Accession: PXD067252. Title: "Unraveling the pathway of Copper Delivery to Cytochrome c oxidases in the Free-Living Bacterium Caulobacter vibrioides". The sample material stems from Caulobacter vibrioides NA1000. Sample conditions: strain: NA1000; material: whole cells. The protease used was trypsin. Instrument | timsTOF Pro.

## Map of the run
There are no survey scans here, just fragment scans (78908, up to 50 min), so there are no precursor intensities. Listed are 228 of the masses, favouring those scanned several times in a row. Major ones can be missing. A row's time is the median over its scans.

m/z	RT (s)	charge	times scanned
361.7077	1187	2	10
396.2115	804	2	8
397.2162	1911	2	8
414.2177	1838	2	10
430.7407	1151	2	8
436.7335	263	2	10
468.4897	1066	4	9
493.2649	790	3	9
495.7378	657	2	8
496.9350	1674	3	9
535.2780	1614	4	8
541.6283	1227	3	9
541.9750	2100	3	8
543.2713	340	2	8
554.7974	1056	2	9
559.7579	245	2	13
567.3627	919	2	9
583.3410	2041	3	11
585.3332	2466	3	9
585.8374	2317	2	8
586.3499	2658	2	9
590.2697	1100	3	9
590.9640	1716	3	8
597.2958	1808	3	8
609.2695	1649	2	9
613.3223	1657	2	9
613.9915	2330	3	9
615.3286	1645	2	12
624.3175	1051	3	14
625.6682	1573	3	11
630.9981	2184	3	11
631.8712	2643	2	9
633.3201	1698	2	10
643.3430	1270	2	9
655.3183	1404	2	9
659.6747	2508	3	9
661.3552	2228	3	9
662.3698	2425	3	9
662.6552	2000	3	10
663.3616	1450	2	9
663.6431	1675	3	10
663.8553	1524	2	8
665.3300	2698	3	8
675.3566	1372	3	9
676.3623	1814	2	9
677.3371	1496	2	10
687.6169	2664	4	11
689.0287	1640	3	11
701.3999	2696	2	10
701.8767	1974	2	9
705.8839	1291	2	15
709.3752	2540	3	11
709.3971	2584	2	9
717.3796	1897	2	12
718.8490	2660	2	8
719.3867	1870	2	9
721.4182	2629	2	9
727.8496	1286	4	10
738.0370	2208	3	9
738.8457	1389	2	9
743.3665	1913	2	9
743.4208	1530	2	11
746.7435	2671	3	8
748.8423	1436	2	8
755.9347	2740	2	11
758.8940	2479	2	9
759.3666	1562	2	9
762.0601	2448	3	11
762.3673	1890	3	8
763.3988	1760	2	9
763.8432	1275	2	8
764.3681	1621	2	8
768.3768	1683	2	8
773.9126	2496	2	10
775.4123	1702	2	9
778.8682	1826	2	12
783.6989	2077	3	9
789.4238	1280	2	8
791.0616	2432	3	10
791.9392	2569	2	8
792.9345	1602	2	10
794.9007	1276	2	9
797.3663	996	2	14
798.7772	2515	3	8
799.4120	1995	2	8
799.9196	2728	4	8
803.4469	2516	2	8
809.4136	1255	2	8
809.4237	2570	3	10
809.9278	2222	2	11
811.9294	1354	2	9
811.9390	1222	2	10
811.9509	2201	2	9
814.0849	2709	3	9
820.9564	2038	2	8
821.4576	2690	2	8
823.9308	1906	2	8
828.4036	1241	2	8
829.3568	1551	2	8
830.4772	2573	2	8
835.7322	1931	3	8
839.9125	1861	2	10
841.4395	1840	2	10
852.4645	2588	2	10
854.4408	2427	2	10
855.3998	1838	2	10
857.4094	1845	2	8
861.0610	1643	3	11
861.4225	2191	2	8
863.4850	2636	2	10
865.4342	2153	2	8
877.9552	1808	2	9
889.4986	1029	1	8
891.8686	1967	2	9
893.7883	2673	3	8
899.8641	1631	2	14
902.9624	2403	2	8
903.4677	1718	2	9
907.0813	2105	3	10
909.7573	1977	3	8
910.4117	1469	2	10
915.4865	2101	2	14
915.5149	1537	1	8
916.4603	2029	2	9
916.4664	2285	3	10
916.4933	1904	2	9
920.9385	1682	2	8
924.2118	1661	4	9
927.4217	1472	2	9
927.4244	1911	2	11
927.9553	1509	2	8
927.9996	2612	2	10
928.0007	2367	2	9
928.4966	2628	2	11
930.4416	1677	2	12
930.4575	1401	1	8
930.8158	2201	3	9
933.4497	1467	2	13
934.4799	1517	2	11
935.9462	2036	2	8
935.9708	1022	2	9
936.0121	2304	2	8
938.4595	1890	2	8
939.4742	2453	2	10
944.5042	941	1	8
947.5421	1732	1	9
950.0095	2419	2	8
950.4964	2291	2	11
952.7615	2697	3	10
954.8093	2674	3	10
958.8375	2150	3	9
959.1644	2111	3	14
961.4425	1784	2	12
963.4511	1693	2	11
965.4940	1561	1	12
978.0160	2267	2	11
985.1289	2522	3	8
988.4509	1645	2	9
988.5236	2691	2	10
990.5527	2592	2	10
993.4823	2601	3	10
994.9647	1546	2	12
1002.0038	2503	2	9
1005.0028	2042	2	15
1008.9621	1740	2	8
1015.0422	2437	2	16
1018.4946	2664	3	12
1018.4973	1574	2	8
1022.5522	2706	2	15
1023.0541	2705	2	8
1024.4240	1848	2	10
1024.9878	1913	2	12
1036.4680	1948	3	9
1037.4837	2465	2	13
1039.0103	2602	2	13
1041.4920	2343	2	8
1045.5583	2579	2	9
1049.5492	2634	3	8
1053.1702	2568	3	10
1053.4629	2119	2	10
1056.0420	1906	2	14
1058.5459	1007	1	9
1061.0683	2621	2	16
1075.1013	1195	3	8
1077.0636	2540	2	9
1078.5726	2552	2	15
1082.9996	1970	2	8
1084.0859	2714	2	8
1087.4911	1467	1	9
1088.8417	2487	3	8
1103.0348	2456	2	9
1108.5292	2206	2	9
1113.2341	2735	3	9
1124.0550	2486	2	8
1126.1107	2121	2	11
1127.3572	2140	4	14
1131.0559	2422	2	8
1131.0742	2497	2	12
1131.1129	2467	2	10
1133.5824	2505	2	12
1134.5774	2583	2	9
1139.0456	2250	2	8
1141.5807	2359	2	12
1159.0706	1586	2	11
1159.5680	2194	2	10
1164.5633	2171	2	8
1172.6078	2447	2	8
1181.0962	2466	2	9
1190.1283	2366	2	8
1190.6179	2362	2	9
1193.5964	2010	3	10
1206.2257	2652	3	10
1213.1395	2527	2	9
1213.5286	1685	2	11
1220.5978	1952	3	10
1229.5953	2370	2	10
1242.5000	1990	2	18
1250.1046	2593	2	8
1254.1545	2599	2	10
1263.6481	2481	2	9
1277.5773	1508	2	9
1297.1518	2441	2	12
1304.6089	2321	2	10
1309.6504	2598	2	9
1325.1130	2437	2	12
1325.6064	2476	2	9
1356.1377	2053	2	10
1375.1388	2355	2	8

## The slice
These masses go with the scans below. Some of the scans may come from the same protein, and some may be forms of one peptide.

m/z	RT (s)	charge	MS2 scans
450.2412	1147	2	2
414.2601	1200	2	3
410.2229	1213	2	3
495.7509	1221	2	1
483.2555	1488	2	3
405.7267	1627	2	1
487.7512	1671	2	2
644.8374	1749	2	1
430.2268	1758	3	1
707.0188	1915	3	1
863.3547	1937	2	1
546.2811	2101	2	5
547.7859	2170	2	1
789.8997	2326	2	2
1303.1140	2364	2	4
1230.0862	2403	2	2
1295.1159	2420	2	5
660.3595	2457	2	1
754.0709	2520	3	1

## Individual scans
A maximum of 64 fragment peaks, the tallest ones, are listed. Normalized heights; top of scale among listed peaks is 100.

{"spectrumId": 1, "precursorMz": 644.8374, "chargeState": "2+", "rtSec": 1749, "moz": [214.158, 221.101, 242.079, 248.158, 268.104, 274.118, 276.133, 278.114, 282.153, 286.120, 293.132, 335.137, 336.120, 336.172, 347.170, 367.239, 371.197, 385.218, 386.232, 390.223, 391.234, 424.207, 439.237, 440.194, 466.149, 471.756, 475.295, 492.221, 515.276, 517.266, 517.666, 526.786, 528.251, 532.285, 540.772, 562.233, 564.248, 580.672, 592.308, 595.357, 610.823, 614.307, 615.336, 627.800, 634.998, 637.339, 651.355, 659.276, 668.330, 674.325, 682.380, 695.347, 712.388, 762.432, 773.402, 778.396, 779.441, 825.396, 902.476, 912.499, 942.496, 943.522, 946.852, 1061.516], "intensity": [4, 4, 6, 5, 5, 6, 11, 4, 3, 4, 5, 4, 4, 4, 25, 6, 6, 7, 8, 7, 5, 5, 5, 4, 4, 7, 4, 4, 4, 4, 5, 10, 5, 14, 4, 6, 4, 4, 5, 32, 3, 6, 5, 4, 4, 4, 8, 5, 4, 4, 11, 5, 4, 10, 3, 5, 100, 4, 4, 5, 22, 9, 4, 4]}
Ranking:
1. AFQYPSPLHTK (near certain, 99%)
Source protein: Acyl-acyl carrier protein synthetase (CCNA_01807, A0A0H3C7G6)
Labelled peaks: y7 at 779.441 | y5 at 595.357 | b3 at 347.170 | y8 at 942.496 | int. PSPLH at 532.285 | int. FQ at 276.133 | y6 at 682.380 | y9-18^2+ at 526.786 | y3 at 385.218 | y7^2+ at 390.223 | y8^2+ at 471.756 | y2 at 248.158 | b4-18 at 492.221

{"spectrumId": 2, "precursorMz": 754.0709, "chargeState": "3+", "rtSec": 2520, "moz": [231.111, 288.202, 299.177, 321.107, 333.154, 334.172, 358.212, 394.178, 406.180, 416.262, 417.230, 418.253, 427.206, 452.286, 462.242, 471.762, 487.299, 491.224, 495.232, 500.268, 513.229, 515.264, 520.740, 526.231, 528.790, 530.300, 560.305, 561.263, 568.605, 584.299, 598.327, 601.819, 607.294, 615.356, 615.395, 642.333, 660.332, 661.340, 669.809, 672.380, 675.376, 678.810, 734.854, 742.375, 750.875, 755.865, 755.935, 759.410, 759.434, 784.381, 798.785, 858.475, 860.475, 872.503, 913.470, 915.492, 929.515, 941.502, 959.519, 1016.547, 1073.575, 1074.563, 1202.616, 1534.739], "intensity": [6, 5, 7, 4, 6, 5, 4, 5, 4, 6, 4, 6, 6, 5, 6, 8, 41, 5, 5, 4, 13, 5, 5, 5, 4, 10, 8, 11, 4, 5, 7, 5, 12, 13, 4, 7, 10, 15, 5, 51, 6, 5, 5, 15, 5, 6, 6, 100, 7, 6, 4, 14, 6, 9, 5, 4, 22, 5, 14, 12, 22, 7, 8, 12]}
Ranking:
1. LGQFDVVVTVEGSGLSGQAGAIR (near certain, 99%)
Source protein: Small ribosomal subunit protein uS9 (rpsI, B8H554)
Labelled peaks: b7 at 759.410 | y7 at 672.380 | y5 at 487.299 | y10 at 929.515 | y12 at 1073.575 | b7-17 at 742.375 | b8 at 858.475 | b9 at 959.519 | y6 at 615.356 | y11 at 1016.547 | b5 at 561.263 | b6 at 660.332 | y9 at 872.503 | y13 at 1202.616 | y6-17 at 598.327 | b6-18 at 642.333 | b3 at 299.177 | int. GQF at 333.154 | y4 at 416.262 | b9-18 at 941.502 | y2 at 288.202 | y13^2+ at 601.819 | y11-17^2+ at 500.268

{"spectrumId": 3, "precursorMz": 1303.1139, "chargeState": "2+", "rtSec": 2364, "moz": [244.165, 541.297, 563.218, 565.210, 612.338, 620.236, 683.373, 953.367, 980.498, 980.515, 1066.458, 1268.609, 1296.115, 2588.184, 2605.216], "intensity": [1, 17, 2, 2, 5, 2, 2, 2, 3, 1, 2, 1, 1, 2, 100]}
Ranking:
1. M[Oxidation]TDAQGFDALASLSSNPEAAAPAEPK (very likely, 90%)
Source protein: Small ribosomal subunit protein uS9 (rpsI, B8H554)
Labelled peaks: precursor at 2605.216 | y5 at 541.297 | y6 at 612.338 | y10 at 980.498 | b10 at 1066.458 | y7 at 683.373 | b6 at 620.236 | b9 at 953.367 | b5 at 563.218 | y13 at 1268.609 | y2 at 244.165

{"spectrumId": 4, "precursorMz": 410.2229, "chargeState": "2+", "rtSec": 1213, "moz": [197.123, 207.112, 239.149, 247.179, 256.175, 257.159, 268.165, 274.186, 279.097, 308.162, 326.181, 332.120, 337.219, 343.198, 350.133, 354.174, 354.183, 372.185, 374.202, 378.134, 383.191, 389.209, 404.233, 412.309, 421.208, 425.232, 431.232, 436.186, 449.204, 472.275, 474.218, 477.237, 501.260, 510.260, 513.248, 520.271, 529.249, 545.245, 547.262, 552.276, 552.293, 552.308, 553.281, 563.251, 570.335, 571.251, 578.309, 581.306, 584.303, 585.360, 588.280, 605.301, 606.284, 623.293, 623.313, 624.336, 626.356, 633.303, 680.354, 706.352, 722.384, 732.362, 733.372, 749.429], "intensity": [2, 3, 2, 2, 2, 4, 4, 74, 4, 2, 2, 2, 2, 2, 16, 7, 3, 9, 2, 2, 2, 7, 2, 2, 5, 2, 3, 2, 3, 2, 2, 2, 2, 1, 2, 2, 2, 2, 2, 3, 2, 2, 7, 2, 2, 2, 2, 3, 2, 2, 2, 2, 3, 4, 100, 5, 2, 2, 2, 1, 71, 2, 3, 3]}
Ranking:
1. PVAYDVR (near certain, 99%)
Source protein: Acyl-acyl carrier protein synthetase (CCNA_01807, A0A0H3C7G6)
Labelled peaks: y5 at 623.313 | y2 at 274.186 | y6 at 722.384 | int. AYD at 350.133 | y3-17 at 372.185 | y3 at 389.209 | y2-17 at 257.159 | b3 at 268.165 | int. YD at 279.097 | y4 at 552.276 | int. VAYD at 449.204 | y5-17 at 606.284 | b4 at 431.232 | y2-18 at 256.175 | y5-18 at 605.301

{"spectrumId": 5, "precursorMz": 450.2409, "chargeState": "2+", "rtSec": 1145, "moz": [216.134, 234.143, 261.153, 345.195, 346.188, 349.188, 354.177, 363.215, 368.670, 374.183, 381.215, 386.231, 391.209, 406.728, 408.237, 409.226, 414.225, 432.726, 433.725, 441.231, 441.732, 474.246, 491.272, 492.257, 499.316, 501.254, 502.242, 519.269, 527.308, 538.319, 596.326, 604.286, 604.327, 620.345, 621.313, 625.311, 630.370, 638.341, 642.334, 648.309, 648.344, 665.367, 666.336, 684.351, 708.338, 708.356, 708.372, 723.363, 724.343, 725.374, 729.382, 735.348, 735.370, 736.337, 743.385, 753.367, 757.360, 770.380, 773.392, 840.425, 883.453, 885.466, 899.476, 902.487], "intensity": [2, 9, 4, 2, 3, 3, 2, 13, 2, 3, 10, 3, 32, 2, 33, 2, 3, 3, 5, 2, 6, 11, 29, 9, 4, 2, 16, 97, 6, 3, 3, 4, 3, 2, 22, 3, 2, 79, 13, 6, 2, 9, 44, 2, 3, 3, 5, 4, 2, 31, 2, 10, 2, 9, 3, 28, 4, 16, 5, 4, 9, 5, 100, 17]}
Ranking:
1. RSFQFSK (near certain, 98%)
Source protein: Small ribosomal subunit protein uS9 (rpsI, B8H554)
Labelled peaks: precursor at 899.476 | b4 at 519.269 | a5 at 638.341 | b5 at 666.336 | b3 at 391.209 | a6 at 725.374 | a4 at 491.272 | b6 at 753.367 | b4-17 at 502.242 | a3 at 363.215 | b6-18 at 735.348 | y3 at 381.215 | y2 at 234.143 | b6-17 at 736.337 | precursor-17^2+ at 441.732 | b3-17 at 374.183 | precursor-18^2+ at 441.231 | b6-17^2+ at 368.670 | b4-18 at 501.254 | y2-18 at 216.134

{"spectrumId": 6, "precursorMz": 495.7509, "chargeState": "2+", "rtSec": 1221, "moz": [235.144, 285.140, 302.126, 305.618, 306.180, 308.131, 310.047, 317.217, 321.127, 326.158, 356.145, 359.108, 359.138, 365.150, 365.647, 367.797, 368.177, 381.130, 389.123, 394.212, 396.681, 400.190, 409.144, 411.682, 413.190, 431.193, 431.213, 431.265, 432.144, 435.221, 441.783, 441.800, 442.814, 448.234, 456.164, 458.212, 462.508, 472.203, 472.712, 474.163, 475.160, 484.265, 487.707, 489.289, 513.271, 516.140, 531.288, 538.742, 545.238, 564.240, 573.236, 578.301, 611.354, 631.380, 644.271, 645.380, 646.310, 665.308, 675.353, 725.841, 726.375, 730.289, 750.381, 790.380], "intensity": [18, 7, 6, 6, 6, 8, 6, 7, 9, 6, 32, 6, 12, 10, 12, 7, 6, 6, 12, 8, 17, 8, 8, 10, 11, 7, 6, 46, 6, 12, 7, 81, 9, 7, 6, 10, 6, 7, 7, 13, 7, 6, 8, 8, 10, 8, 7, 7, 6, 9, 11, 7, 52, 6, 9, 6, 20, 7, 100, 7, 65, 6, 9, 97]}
Ranking:
1. SIDPM[Oxidation]NVAK (near certain, 99%)
Source protein: DUF3253 domain-containing protein (CCNA_03897, A0A0H3ICZ1)
Labelled peaks: y6 at 675.353 | y7 at 790.380 | y6-64 at 611.354 | y4 at 431.265 | int. PM[Oxidation]N at 359.138 | int. PM[Oxidation]NV at 458.212 | y5 at 578.301 | y3 at 317.217

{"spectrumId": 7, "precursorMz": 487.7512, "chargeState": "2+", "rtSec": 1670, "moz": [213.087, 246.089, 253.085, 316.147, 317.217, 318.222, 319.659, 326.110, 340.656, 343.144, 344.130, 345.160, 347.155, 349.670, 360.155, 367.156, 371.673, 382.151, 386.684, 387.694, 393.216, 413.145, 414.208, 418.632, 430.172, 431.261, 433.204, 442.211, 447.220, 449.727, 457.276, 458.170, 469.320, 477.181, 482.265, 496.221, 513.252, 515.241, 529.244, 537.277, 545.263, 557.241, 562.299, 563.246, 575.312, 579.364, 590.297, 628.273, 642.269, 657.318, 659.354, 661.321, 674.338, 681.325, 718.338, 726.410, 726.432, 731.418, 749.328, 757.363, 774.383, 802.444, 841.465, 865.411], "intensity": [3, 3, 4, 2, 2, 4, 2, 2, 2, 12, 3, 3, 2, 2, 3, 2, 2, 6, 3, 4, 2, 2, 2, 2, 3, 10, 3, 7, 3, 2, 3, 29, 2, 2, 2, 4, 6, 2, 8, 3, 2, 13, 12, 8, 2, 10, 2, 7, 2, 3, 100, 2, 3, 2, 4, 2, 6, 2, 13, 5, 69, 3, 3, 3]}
Relative to scan 6, this peptide measures about 16.00 Da lighter. Shared peaks include scan 6's y3 and y4. Shifted by that mass: scan 6's y5 to 562.299, y6 to 659.354, y7 to 774.383.
Ranking:
1. SIDPMNVAK (near certain, 99%)
Source protein: DUF3253 domain-containing protein (CCNA_03897, A0A0H3ICZ1)
Labelled peaks: y6 at 659.354 | y7 at 774.383 | int. DPMN at 458.170 | y5 at 562.299 | int. PMN at 343.144 | y4 at 431.261 | int. PMNV at 442.211 | int. PMNVA at 513.252 | b7 at 757.363 | y7^2+ at 387.694 | int. DPM at 344.130 | int. MN at 246.089 | int. DP at 213.087 | int. MNV at 345.160 | b3 at 316.147 | y3 at 317.217

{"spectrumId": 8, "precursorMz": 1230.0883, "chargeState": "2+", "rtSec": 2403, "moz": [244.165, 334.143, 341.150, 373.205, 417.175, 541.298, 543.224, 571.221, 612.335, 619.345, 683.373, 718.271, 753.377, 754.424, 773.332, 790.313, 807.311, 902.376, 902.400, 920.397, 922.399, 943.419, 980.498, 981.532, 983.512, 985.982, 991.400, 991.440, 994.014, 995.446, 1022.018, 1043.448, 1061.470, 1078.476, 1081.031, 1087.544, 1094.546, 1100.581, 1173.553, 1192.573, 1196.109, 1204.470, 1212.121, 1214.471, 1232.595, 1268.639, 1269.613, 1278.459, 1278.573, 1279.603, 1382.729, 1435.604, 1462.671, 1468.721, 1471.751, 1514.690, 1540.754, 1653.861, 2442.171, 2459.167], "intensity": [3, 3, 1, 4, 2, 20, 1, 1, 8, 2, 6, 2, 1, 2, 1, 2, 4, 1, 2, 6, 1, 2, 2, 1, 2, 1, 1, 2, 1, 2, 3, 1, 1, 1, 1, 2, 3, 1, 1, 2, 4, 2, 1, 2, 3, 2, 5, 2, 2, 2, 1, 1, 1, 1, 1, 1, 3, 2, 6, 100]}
Compared with scan 3, this peptide measures about 146.05 Da lighter. The peaks in common include scan 3's y2, y5, y6, y7 and y10. Moved by the same mass: scan 3's b9 to 807.311 (b8 here), b10 to 920.397 (b9 here).
Ranking:
1. TDAQ[Deamidated]GFDALASLSSNPEAAAPAEPK (very likely, 85%)
Source protein: Small ribosomal subunit protein uS9 (rpsI, B8H554)
Labelled peaks: precursor at 2459.167 | y5 at 541.298 | y6 at 612.335 | b9 at 920.397 | y7 at 683.373 | y3 at 373.205 | b8 at 807.311 | y11 at 1094.546 | y2 at 244.165 | y21^2+ at 1022.018 | y10 at 980.498 | y8 at 754.424 | b7-18 at 718.271 | b10 at 991.440 | b13 at 1278.573 | b9-18 at 902.400 | y15 at 1468.721 | b11 at 1078.476 | b12-18 at 1173.553

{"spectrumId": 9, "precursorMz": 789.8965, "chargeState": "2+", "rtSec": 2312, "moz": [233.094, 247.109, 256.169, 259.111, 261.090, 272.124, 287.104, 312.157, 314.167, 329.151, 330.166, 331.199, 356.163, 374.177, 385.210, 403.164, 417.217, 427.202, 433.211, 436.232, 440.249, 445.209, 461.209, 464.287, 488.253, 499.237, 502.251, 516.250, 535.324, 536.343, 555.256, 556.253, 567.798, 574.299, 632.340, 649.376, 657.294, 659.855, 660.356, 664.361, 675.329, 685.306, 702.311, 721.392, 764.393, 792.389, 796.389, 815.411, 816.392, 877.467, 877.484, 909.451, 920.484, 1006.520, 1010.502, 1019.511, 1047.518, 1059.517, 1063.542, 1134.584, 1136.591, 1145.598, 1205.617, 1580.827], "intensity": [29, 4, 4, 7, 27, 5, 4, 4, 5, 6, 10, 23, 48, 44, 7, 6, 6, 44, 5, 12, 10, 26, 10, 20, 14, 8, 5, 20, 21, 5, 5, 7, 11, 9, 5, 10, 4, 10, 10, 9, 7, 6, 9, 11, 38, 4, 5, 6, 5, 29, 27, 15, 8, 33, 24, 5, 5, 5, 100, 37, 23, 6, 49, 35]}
Ranking:
1. EMLAAGEIDNAGFIK (near certain, 99%)
Source protein: Dehydratase, IlvD/Edd family (CC_1421, Q9A8D3)
Labelled peaks: y10 at 1063.542 | y12 at 1205.617 | b3-18 at 356.163 | b3 at 374.177 | b4-18 at 427.202 | y7 at 764.393 | y11 at 1134.584 | y9 at 1006.520 | a2 at 233.094 | b2 at 261.090 | y8 at 877.484 | b4 at 445.209 | y5 at 535.324 | y4 at 464.287 | b5 at 516.250 | a5 at 488.253 | y11^2+ at 567.798 | y13^2+ M+1 at 660.356 | y13^2+ at 659.855 | y6 at 649.376 | b7 at 702.311 | a4 at 417.217 | b6-18 at 555.256 | y6-17 at 632.340

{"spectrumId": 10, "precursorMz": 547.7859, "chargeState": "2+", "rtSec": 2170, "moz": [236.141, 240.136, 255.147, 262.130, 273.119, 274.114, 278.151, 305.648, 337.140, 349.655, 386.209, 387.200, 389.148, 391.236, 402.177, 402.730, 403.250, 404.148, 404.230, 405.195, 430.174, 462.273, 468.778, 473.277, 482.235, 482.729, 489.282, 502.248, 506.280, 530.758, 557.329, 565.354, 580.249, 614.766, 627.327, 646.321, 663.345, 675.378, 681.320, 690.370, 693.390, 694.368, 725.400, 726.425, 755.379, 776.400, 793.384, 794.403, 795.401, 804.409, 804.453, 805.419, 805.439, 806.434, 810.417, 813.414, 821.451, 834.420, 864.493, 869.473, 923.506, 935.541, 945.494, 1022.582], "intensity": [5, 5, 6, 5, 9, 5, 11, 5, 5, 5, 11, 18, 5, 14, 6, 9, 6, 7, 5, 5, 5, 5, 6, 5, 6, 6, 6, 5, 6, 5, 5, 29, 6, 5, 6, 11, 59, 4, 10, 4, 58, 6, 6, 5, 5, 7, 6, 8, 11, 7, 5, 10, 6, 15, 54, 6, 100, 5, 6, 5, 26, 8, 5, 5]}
Ranking:
1. GNLFNSAIMK (near certain, 99%)
Source protein: Dehydratase, IlvD/Edd family (CC_1421, Q9A8D3)
Labelled peaks: y6 at 663.345 | y7 at 810.417 | y8 at 923.506 | y3 at 391.236 | y6-17 at 646.321 | y2 at 278.151 | int. NSA at 273.119 | y7-17 at 793.384 | y4 at 462.273

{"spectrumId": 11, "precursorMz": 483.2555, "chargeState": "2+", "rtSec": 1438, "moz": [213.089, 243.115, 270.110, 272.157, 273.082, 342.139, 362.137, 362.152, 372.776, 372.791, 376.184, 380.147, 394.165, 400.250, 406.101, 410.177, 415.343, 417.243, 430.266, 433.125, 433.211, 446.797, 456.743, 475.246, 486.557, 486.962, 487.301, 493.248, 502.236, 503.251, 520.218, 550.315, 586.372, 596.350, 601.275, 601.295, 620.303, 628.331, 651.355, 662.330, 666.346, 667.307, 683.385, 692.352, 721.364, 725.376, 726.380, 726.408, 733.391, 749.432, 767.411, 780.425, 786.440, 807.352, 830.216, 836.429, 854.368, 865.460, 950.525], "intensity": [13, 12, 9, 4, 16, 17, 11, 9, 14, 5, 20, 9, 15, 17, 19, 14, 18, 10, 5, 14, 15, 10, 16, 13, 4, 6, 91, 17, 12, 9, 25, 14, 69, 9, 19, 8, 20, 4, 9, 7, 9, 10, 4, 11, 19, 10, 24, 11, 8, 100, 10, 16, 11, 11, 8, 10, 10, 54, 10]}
Ranking:
1. TDYVAIQR (very likely, 90%)
Source protein: Acyl-acyl carrier protein synthetase (CCNA_01807, A0A0H3C7G6)
Labelled peaks: y6 at 749.432 | y4 at 487.301 | y5 at 586.372 | b3-18 at 362.137 | b3 at 380.147

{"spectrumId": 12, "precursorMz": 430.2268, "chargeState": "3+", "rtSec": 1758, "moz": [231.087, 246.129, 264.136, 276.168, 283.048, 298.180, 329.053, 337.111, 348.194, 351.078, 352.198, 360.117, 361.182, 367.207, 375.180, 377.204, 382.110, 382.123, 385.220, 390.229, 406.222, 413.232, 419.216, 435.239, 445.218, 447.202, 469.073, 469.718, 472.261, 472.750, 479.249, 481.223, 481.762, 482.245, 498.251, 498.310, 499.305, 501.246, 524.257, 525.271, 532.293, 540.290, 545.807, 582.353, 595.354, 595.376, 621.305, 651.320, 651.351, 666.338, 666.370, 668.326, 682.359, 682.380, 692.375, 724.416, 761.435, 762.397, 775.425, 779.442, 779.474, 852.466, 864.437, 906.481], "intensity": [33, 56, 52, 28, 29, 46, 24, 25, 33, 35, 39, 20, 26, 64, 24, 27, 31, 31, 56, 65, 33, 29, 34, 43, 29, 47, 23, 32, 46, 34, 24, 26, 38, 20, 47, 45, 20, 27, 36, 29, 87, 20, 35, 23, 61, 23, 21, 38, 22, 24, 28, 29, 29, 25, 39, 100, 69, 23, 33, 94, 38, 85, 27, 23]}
The same neutral mass as scan 1, at another charge and at about the same time. Recurring here: scan 1's y3, y5, y6, y7 and y7^2+.
Ranking:
1. AFQYPSPLHTK (near certain, 99%)
Source protein: Acyl-acyl carrier protein synthetase (CCNA_01807, A0A0H3C7G6)
Labelled peaks: y7 at 779.442 | y7-18 at 761.435 | y7^2+ at 390.229 | y3-18 at 367.207 | y5 at 595.354 | y3 at 385.220 | y5^2+ at 298.180 | y4 at 498.310 | int. SPLH at 435.239 | int. LHT at 352.198 | y6 at 682.380

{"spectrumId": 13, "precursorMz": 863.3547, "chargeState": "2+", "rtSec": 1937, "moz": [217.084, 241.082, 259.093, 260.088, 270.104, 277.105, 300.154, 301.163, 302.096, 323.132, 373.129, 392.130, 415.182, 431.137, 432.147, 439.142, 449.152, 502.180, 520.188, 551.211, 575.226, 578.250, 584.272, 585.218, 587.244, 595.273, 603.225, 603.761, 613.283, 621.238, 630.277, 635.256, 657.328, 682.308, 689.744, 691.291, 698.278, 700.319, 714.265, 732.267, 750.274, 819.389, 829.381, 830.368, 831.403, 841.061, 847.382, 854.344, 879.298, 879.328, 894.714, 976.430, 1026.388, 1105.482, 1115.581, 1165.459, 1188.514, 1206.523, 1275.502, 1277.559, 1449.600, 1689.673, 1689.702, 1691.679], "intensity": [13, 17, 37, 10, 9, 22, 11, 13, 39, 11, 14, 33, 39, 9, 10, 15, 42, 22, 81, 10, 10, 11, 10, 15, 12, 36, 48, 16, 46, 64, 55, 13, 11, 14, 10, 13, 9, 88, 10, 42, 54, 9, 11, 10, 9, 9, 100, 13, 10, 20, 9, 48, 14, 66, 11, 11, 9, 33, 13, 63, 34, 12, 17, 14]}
Ranking:
1. LEGDPTSFEETAGDEE (near certain, 99%)
Source protein: DUF3253 domain-containing protein (CCNA_03897, A0A0H3ICZ1)
Labelled peaks: b8 at 847.382 | b7 at 700.319 | y5 at 520.188 | b10 at 1105.482 | y6 at 621.238 | b12 at 1277.559 | y7 at 750.274 | y6-18 at 603.225 | b9 at 976.430 | b6 at 613.283 | y7-18 at 732.267 | y4 at 449.152 | b4 at 415.182 | y2-18 at 259.093 | b6-18 at 595.273 | b14 at 1449.600 | b11 at 1206.523 | y3 at 392.130 | y5-18 at 502.180 | y2 at 277.105 | y8 at 879.328 | y9 at 1026.388 | b7-18 at 682.308 | precursor-18^2+ at 854.344 | int. PTSFEE at 691.291 | b8-18 at 829.381 | b3 at 300.154 | a8 at 819.389 | y4-18 at 431.137 | b11-18 at 1188.514

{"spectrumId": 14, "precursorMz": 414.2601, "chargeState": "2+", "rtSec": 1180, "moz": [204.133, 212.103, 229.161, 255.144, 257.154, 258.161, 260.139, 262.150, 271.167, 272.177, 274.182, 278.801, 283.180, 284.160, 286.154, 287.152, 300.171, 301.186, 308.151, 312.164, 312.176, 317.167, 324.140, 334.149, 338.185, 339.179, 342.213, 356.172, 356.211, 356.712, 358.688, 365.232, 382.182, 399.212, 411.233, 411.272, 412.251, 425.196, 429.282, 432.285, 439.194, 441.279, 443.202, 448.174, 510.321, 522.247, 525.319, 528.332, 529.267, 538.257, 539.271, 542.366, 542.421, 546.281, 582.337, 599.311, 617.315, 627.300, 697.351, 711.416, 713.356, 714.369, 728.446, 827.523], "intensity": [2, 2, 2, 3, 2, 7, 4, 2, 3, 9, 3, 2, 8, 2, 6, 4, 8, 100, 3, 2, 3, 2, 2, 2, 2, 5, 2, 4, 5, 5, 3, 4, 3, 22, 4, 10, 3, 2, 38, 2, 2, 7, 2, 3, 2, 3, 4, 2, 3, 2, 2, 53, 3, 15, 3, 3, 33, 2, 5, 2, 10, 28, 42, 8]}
Ranking:
1. VWIKPGK (near certain, 99%)
Source protein: Small ribosomal subunit protein uS9 (rpsI, B8H554)
Labelled peaks: y3 at 301.186 | y5 at 542.366 | y6 at 728.446 | y4 at 429.282 | y4-18 at 411.272 | int. WI-28 at 272.177 | int. WI at 300.171 | a2 at 258.161 | b2 at 286.154 | y6-17^2+ at 356.211 | int. WIKP at 525.319 | y4-17 at 412.251 | y6-17 at 711.416 | y2 at 204.133 | y3-17 at 284.160

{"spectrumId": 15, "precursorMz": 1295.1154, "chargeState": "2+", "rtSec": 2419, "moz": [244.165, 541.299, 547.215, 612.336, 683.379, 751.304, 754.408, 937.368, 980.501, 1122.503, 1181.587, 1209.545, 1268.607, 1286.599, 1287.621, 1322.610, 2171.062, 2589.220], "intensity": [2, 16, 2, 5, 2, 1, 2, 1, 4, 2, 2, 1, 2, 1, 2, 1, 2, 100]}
Compared with scan 3, the neutral mass is about 16.00 Da lighter. Shared peaks include scan 3's y2, y5, y6, y7, y10 and y13. Shifted by that mass: that scan's b5 to 547.215, b9 to 937.368.
Ranking:
1. MTDAQGFDALASLSSNPEAAAPAEPK (very likely, 90%)
Source protein: Small ribosomal subunit protein uS9 (rpsI, B8H554)
Labelled peaks: precursor at 2589.220 | y5 at 541.299 | y6 at 612.336 | y10 at 980.501 | y2 at 244.165 | y22 at 2171.062 | b5 at 547.215 | y7 at 683.379 | y13 at 1268.607 | y8 at 754.408 | y12 at 1181.587 | precursor-17^2+ at 1286.599 | b9 at 937.368 | b7 at 751.304

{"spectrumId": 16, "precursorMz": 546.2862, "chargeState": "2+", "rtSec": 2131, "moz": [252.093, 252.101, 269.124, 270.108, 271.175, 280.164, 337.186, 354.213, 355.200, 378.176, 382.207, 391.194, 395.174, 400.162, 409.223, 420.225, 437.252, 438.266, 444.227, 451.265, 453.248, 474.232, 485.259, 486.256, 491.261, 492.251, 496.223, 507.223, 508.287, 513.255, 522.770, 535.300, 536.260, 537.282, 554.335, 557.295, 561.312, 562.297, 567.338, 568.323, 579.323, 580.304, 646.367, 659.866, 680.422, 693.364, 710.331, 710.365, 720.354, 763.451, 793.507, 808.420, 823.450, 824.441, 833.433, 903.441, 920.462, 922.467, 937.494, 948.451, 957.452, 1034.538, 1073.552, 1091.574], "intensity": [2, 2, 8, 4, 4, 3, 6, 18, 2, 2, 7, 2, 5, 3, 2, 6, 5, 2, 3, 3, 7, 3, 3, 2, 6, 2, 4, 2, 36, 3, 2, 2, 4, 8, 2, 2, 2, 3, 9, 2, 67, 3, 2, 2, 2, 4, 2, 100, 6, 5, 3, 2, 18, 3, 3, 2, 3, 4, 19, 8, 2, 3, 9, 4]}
Ranking:
1. GPNIMAGYLR (near certain, 99%)
Source protein: Acyl-acyl carrier protein synthetase (CCNA_01807, A0A0H3C7G6)
Labelled peaks: y6 at 710.365 | y5 at 579.323 | y4 at 508.287 | y8 at 937.494 | y7 at 823.450 | a4 at 354.213 | b3 at 269.124 | precursor-18^2+ at 537.282 | b4 at 382.207 | y4-17 at 491.261 | y2-17 at 271.175 | b5-17 at 496.223 | y5-17 at 562.297 | y8-17 at 920.462 | y3 at 451.265 | y9 at 1034.538 | b5 at 513.255 | b3-17 at 252.101

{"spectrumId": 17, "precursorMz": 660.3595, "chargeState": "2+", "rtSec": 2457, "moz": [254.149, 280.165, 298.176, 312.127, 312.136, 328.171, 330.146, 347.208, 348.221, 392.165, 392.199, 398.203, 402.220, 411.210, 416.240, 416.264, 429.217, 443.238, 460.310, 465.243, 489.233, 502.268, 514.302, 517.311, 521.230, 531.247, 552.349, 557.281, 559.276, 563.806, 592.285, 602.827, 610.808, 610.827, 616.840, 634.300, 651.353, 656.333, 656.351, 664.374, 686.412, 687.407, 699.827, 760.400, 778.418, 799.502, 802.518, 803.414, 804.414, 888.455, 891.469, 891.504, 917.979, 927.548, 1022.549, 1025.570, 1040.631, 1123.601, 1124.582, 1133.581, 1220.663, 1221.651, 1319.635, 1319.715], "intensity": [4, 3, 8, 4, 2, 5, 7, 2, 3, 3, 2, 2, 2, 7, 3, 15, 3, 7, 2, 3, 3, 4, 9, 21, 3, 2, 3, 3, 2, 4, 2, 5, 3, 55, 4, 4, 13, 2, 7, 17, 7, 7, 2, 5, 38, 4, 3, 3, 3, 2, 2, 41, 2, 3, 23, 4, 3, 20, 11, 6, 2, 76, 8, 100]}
Ranking:
1. VPTMLNFTAGIR (near certain, 99%)
Source protein: Acyl-acyl carrier protein synthetase (CCNA_01807, A0A0H3C7G6)
Labelled peaks: precursor at 1319.715 | y11^2+ at 610.827 | y8 at 891.504 | y7 at 778.418 | y9 at 1022.549 | y5 at 517.311 | y10 at 1123.601 | y6 at 664.374 | y4 at 416.264 | precursor-18^2+ at 651.353 | b3 at 298.176 | b4-18 at 411.210 | b6 at 656.351 | y7-18 at 760.400 | b4 at 429.217 | b3-18 at 280.165 | b7 M+1 at 804.414 | b7 at 803.414 | y11 at 1220.663

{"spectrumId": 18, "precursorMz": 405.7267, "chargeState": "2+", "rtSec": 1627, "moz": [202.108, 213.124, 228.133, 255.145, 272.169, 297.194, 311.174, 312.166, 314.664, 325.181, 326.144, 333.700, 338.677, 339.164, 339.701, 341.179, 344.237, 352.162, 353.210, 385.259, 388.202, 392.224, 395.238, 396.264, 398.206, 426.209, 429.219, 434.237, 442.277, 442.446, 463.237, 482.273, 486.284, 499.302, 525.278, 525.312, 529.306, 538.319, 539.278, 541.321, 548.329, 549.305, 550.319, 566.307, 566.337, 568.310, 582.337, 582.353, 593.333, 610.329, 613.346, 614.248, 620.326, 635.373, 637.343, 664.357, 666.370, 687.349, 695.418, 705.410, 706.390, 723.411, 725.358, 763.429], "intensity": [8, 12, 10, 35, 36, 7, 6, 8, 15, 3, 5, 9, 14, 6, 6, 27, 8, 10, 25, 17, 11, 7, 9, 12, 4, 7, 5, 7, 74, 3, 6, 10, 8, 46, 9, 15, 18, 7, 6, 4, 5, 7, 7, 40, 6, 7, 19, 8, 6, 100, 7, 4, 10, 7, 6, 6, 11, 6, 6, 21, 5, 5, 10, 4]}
Ranking: no confident match

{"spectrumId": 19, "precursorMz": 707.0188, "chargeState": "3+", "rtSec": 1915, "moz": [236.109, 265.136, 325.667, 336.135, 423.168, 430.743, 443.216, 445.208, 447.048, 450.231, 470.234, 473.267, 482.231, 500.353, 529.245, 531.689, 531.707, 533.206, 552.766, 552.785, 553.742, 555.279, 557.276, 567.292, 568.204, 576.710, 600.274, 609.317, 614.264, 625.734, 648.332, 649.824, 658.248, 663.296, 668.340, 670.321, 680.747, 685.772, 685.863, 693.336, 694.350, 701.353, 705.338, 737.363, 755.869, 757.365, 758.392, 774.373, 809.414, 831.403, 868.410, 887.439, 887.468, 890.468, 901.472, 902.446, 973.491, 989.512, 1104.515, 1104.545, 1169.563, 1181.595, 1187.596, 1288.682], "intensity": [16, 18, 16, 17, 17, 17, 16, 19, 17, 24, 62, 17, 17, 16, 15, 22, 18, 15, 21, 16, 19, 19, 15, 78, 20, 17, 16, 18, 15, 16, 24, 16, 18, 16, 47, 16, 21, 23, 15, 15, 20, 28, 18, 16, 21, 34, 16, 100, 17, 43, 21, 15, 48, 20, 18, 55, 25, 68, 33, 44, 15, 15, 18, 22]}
Ranking:
1. MRVESTAITDIAYTPEHGK (very likely, 90%)
Source protein: KTSC domain protein (CCNA_00127, A0A0H3C3U1)
Labelled peaks: y5 at 567.292 | b9 at 989.512 | y4 at 470.234 | y8 at 902.446 | y6 at 668.340 | b10 at 1104.545 | y7 at 831.403 | b7-18 at 757.365 | precursor-17^3+ at 701.353 | b12 at 1288.682 | b10^2+ at 552.766 | b11^2+ at 609.317 | y6-18^2+ at 325.667 | y8-17^2+ at 443.216 | y10-17^2+ at 557.276

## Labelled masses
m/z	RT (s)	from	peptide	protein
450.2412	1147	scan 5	RSFQFSK	rpsI
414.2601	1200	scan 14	VWIKPGK	rpsI
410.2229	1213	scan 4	PVAYDVR	Acyl-acyl carrier protein synthetase (A0A0H3C7G6)
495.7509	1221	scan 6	SIDPM[Oxidation]NVAK	DUF3253 domain-containing protein (A0A0H3ICZ1)
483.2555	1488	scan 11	TDYVAIQR	Acyl-acyl carrier protein synthetase (A0A0H3C7G6)
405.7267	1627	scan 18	unknown	-
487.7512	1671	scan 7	SIDPMNVAK	DUF3253 domain-containing protein (A0A0H3ICZ1)
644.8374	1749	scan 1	AFQYPSPLHTK	Acyl-acyl carrier protein synthetase (A0A0H3C7G6)
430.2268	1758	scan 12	AFQYPSPLHTK	Acyl-acyl carrier protein synthetase (A0A0H3C7G6)
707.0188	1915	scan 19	MRVESTAITDIAYTPEHGK	KTSC domain protein (A0A0H3C3U1)
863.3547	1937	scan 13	LEGDPTSFEETAGDEE	DUF3253 domain-containing protein (A0A0H3ICZ1)
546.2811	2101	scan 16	GPNIMAGYLR	Acyl-acyl carrier protein synthetase (A0A0H3C7G6)
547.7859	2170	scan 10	GNLFNSAIMK	Dehydratase, IlvD/Edd family (Q9A8D3)
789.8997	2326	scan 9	EMLAAGEIDNAGFIK	Dehydratase, IlvD/Edd family (Q9A8D3)
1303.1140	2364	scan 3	M[Oxidation]TDAQGFDALASLSSNPEAAAPAEPK	rpsI
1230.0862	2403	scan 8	TDAQ[Deamidated]GFDALASLSSNPEAAAPAEPK	rpsI
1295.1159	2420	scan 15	MTDAQGFDALASLSSNPEAAAPAEPK	rpsI
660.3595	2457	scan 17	VPTMLNFTAGIR	Acyl-acyl carrier protein synthetase (A0A0H3C7G6)
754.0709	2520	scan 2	LGQFDVVVTVEGSGLSGQAGAIR	rpsI

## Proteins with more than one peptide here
- Scans 1, 4, 11, 12, 16 and 17: 5 peptides of Acyl-acyl carrier protein synthetase (CCNA_01807, A0A0H3C7G6). These scans cover residues 2-8, 89-100, 244-254, 370-379 and 501-508 of its 517 residues.
- Scans 2, 3, 5, 8, 14 and 15: 5 peptides of Small ribosomal subunit protein uS9 (rpsI, B8H554). These scans cover residues 1-26, 46-52, 85-107 and 150-156 of its 157 residues.
- Scans 6, 7 and 13: 2 peptides of DUF3253 domain-containing protein (CCNA_03897, A0A0H3ICZ1). These scans cover residues 21-29 and 80-95 of its 95 residues.
- Scans 9 and 10: 2 peptides of Dehydratase, IlvD/Edd family (CC_1421, Q9A8D3). These scans cover residues 177-191 and 390-399 of its 600 residues.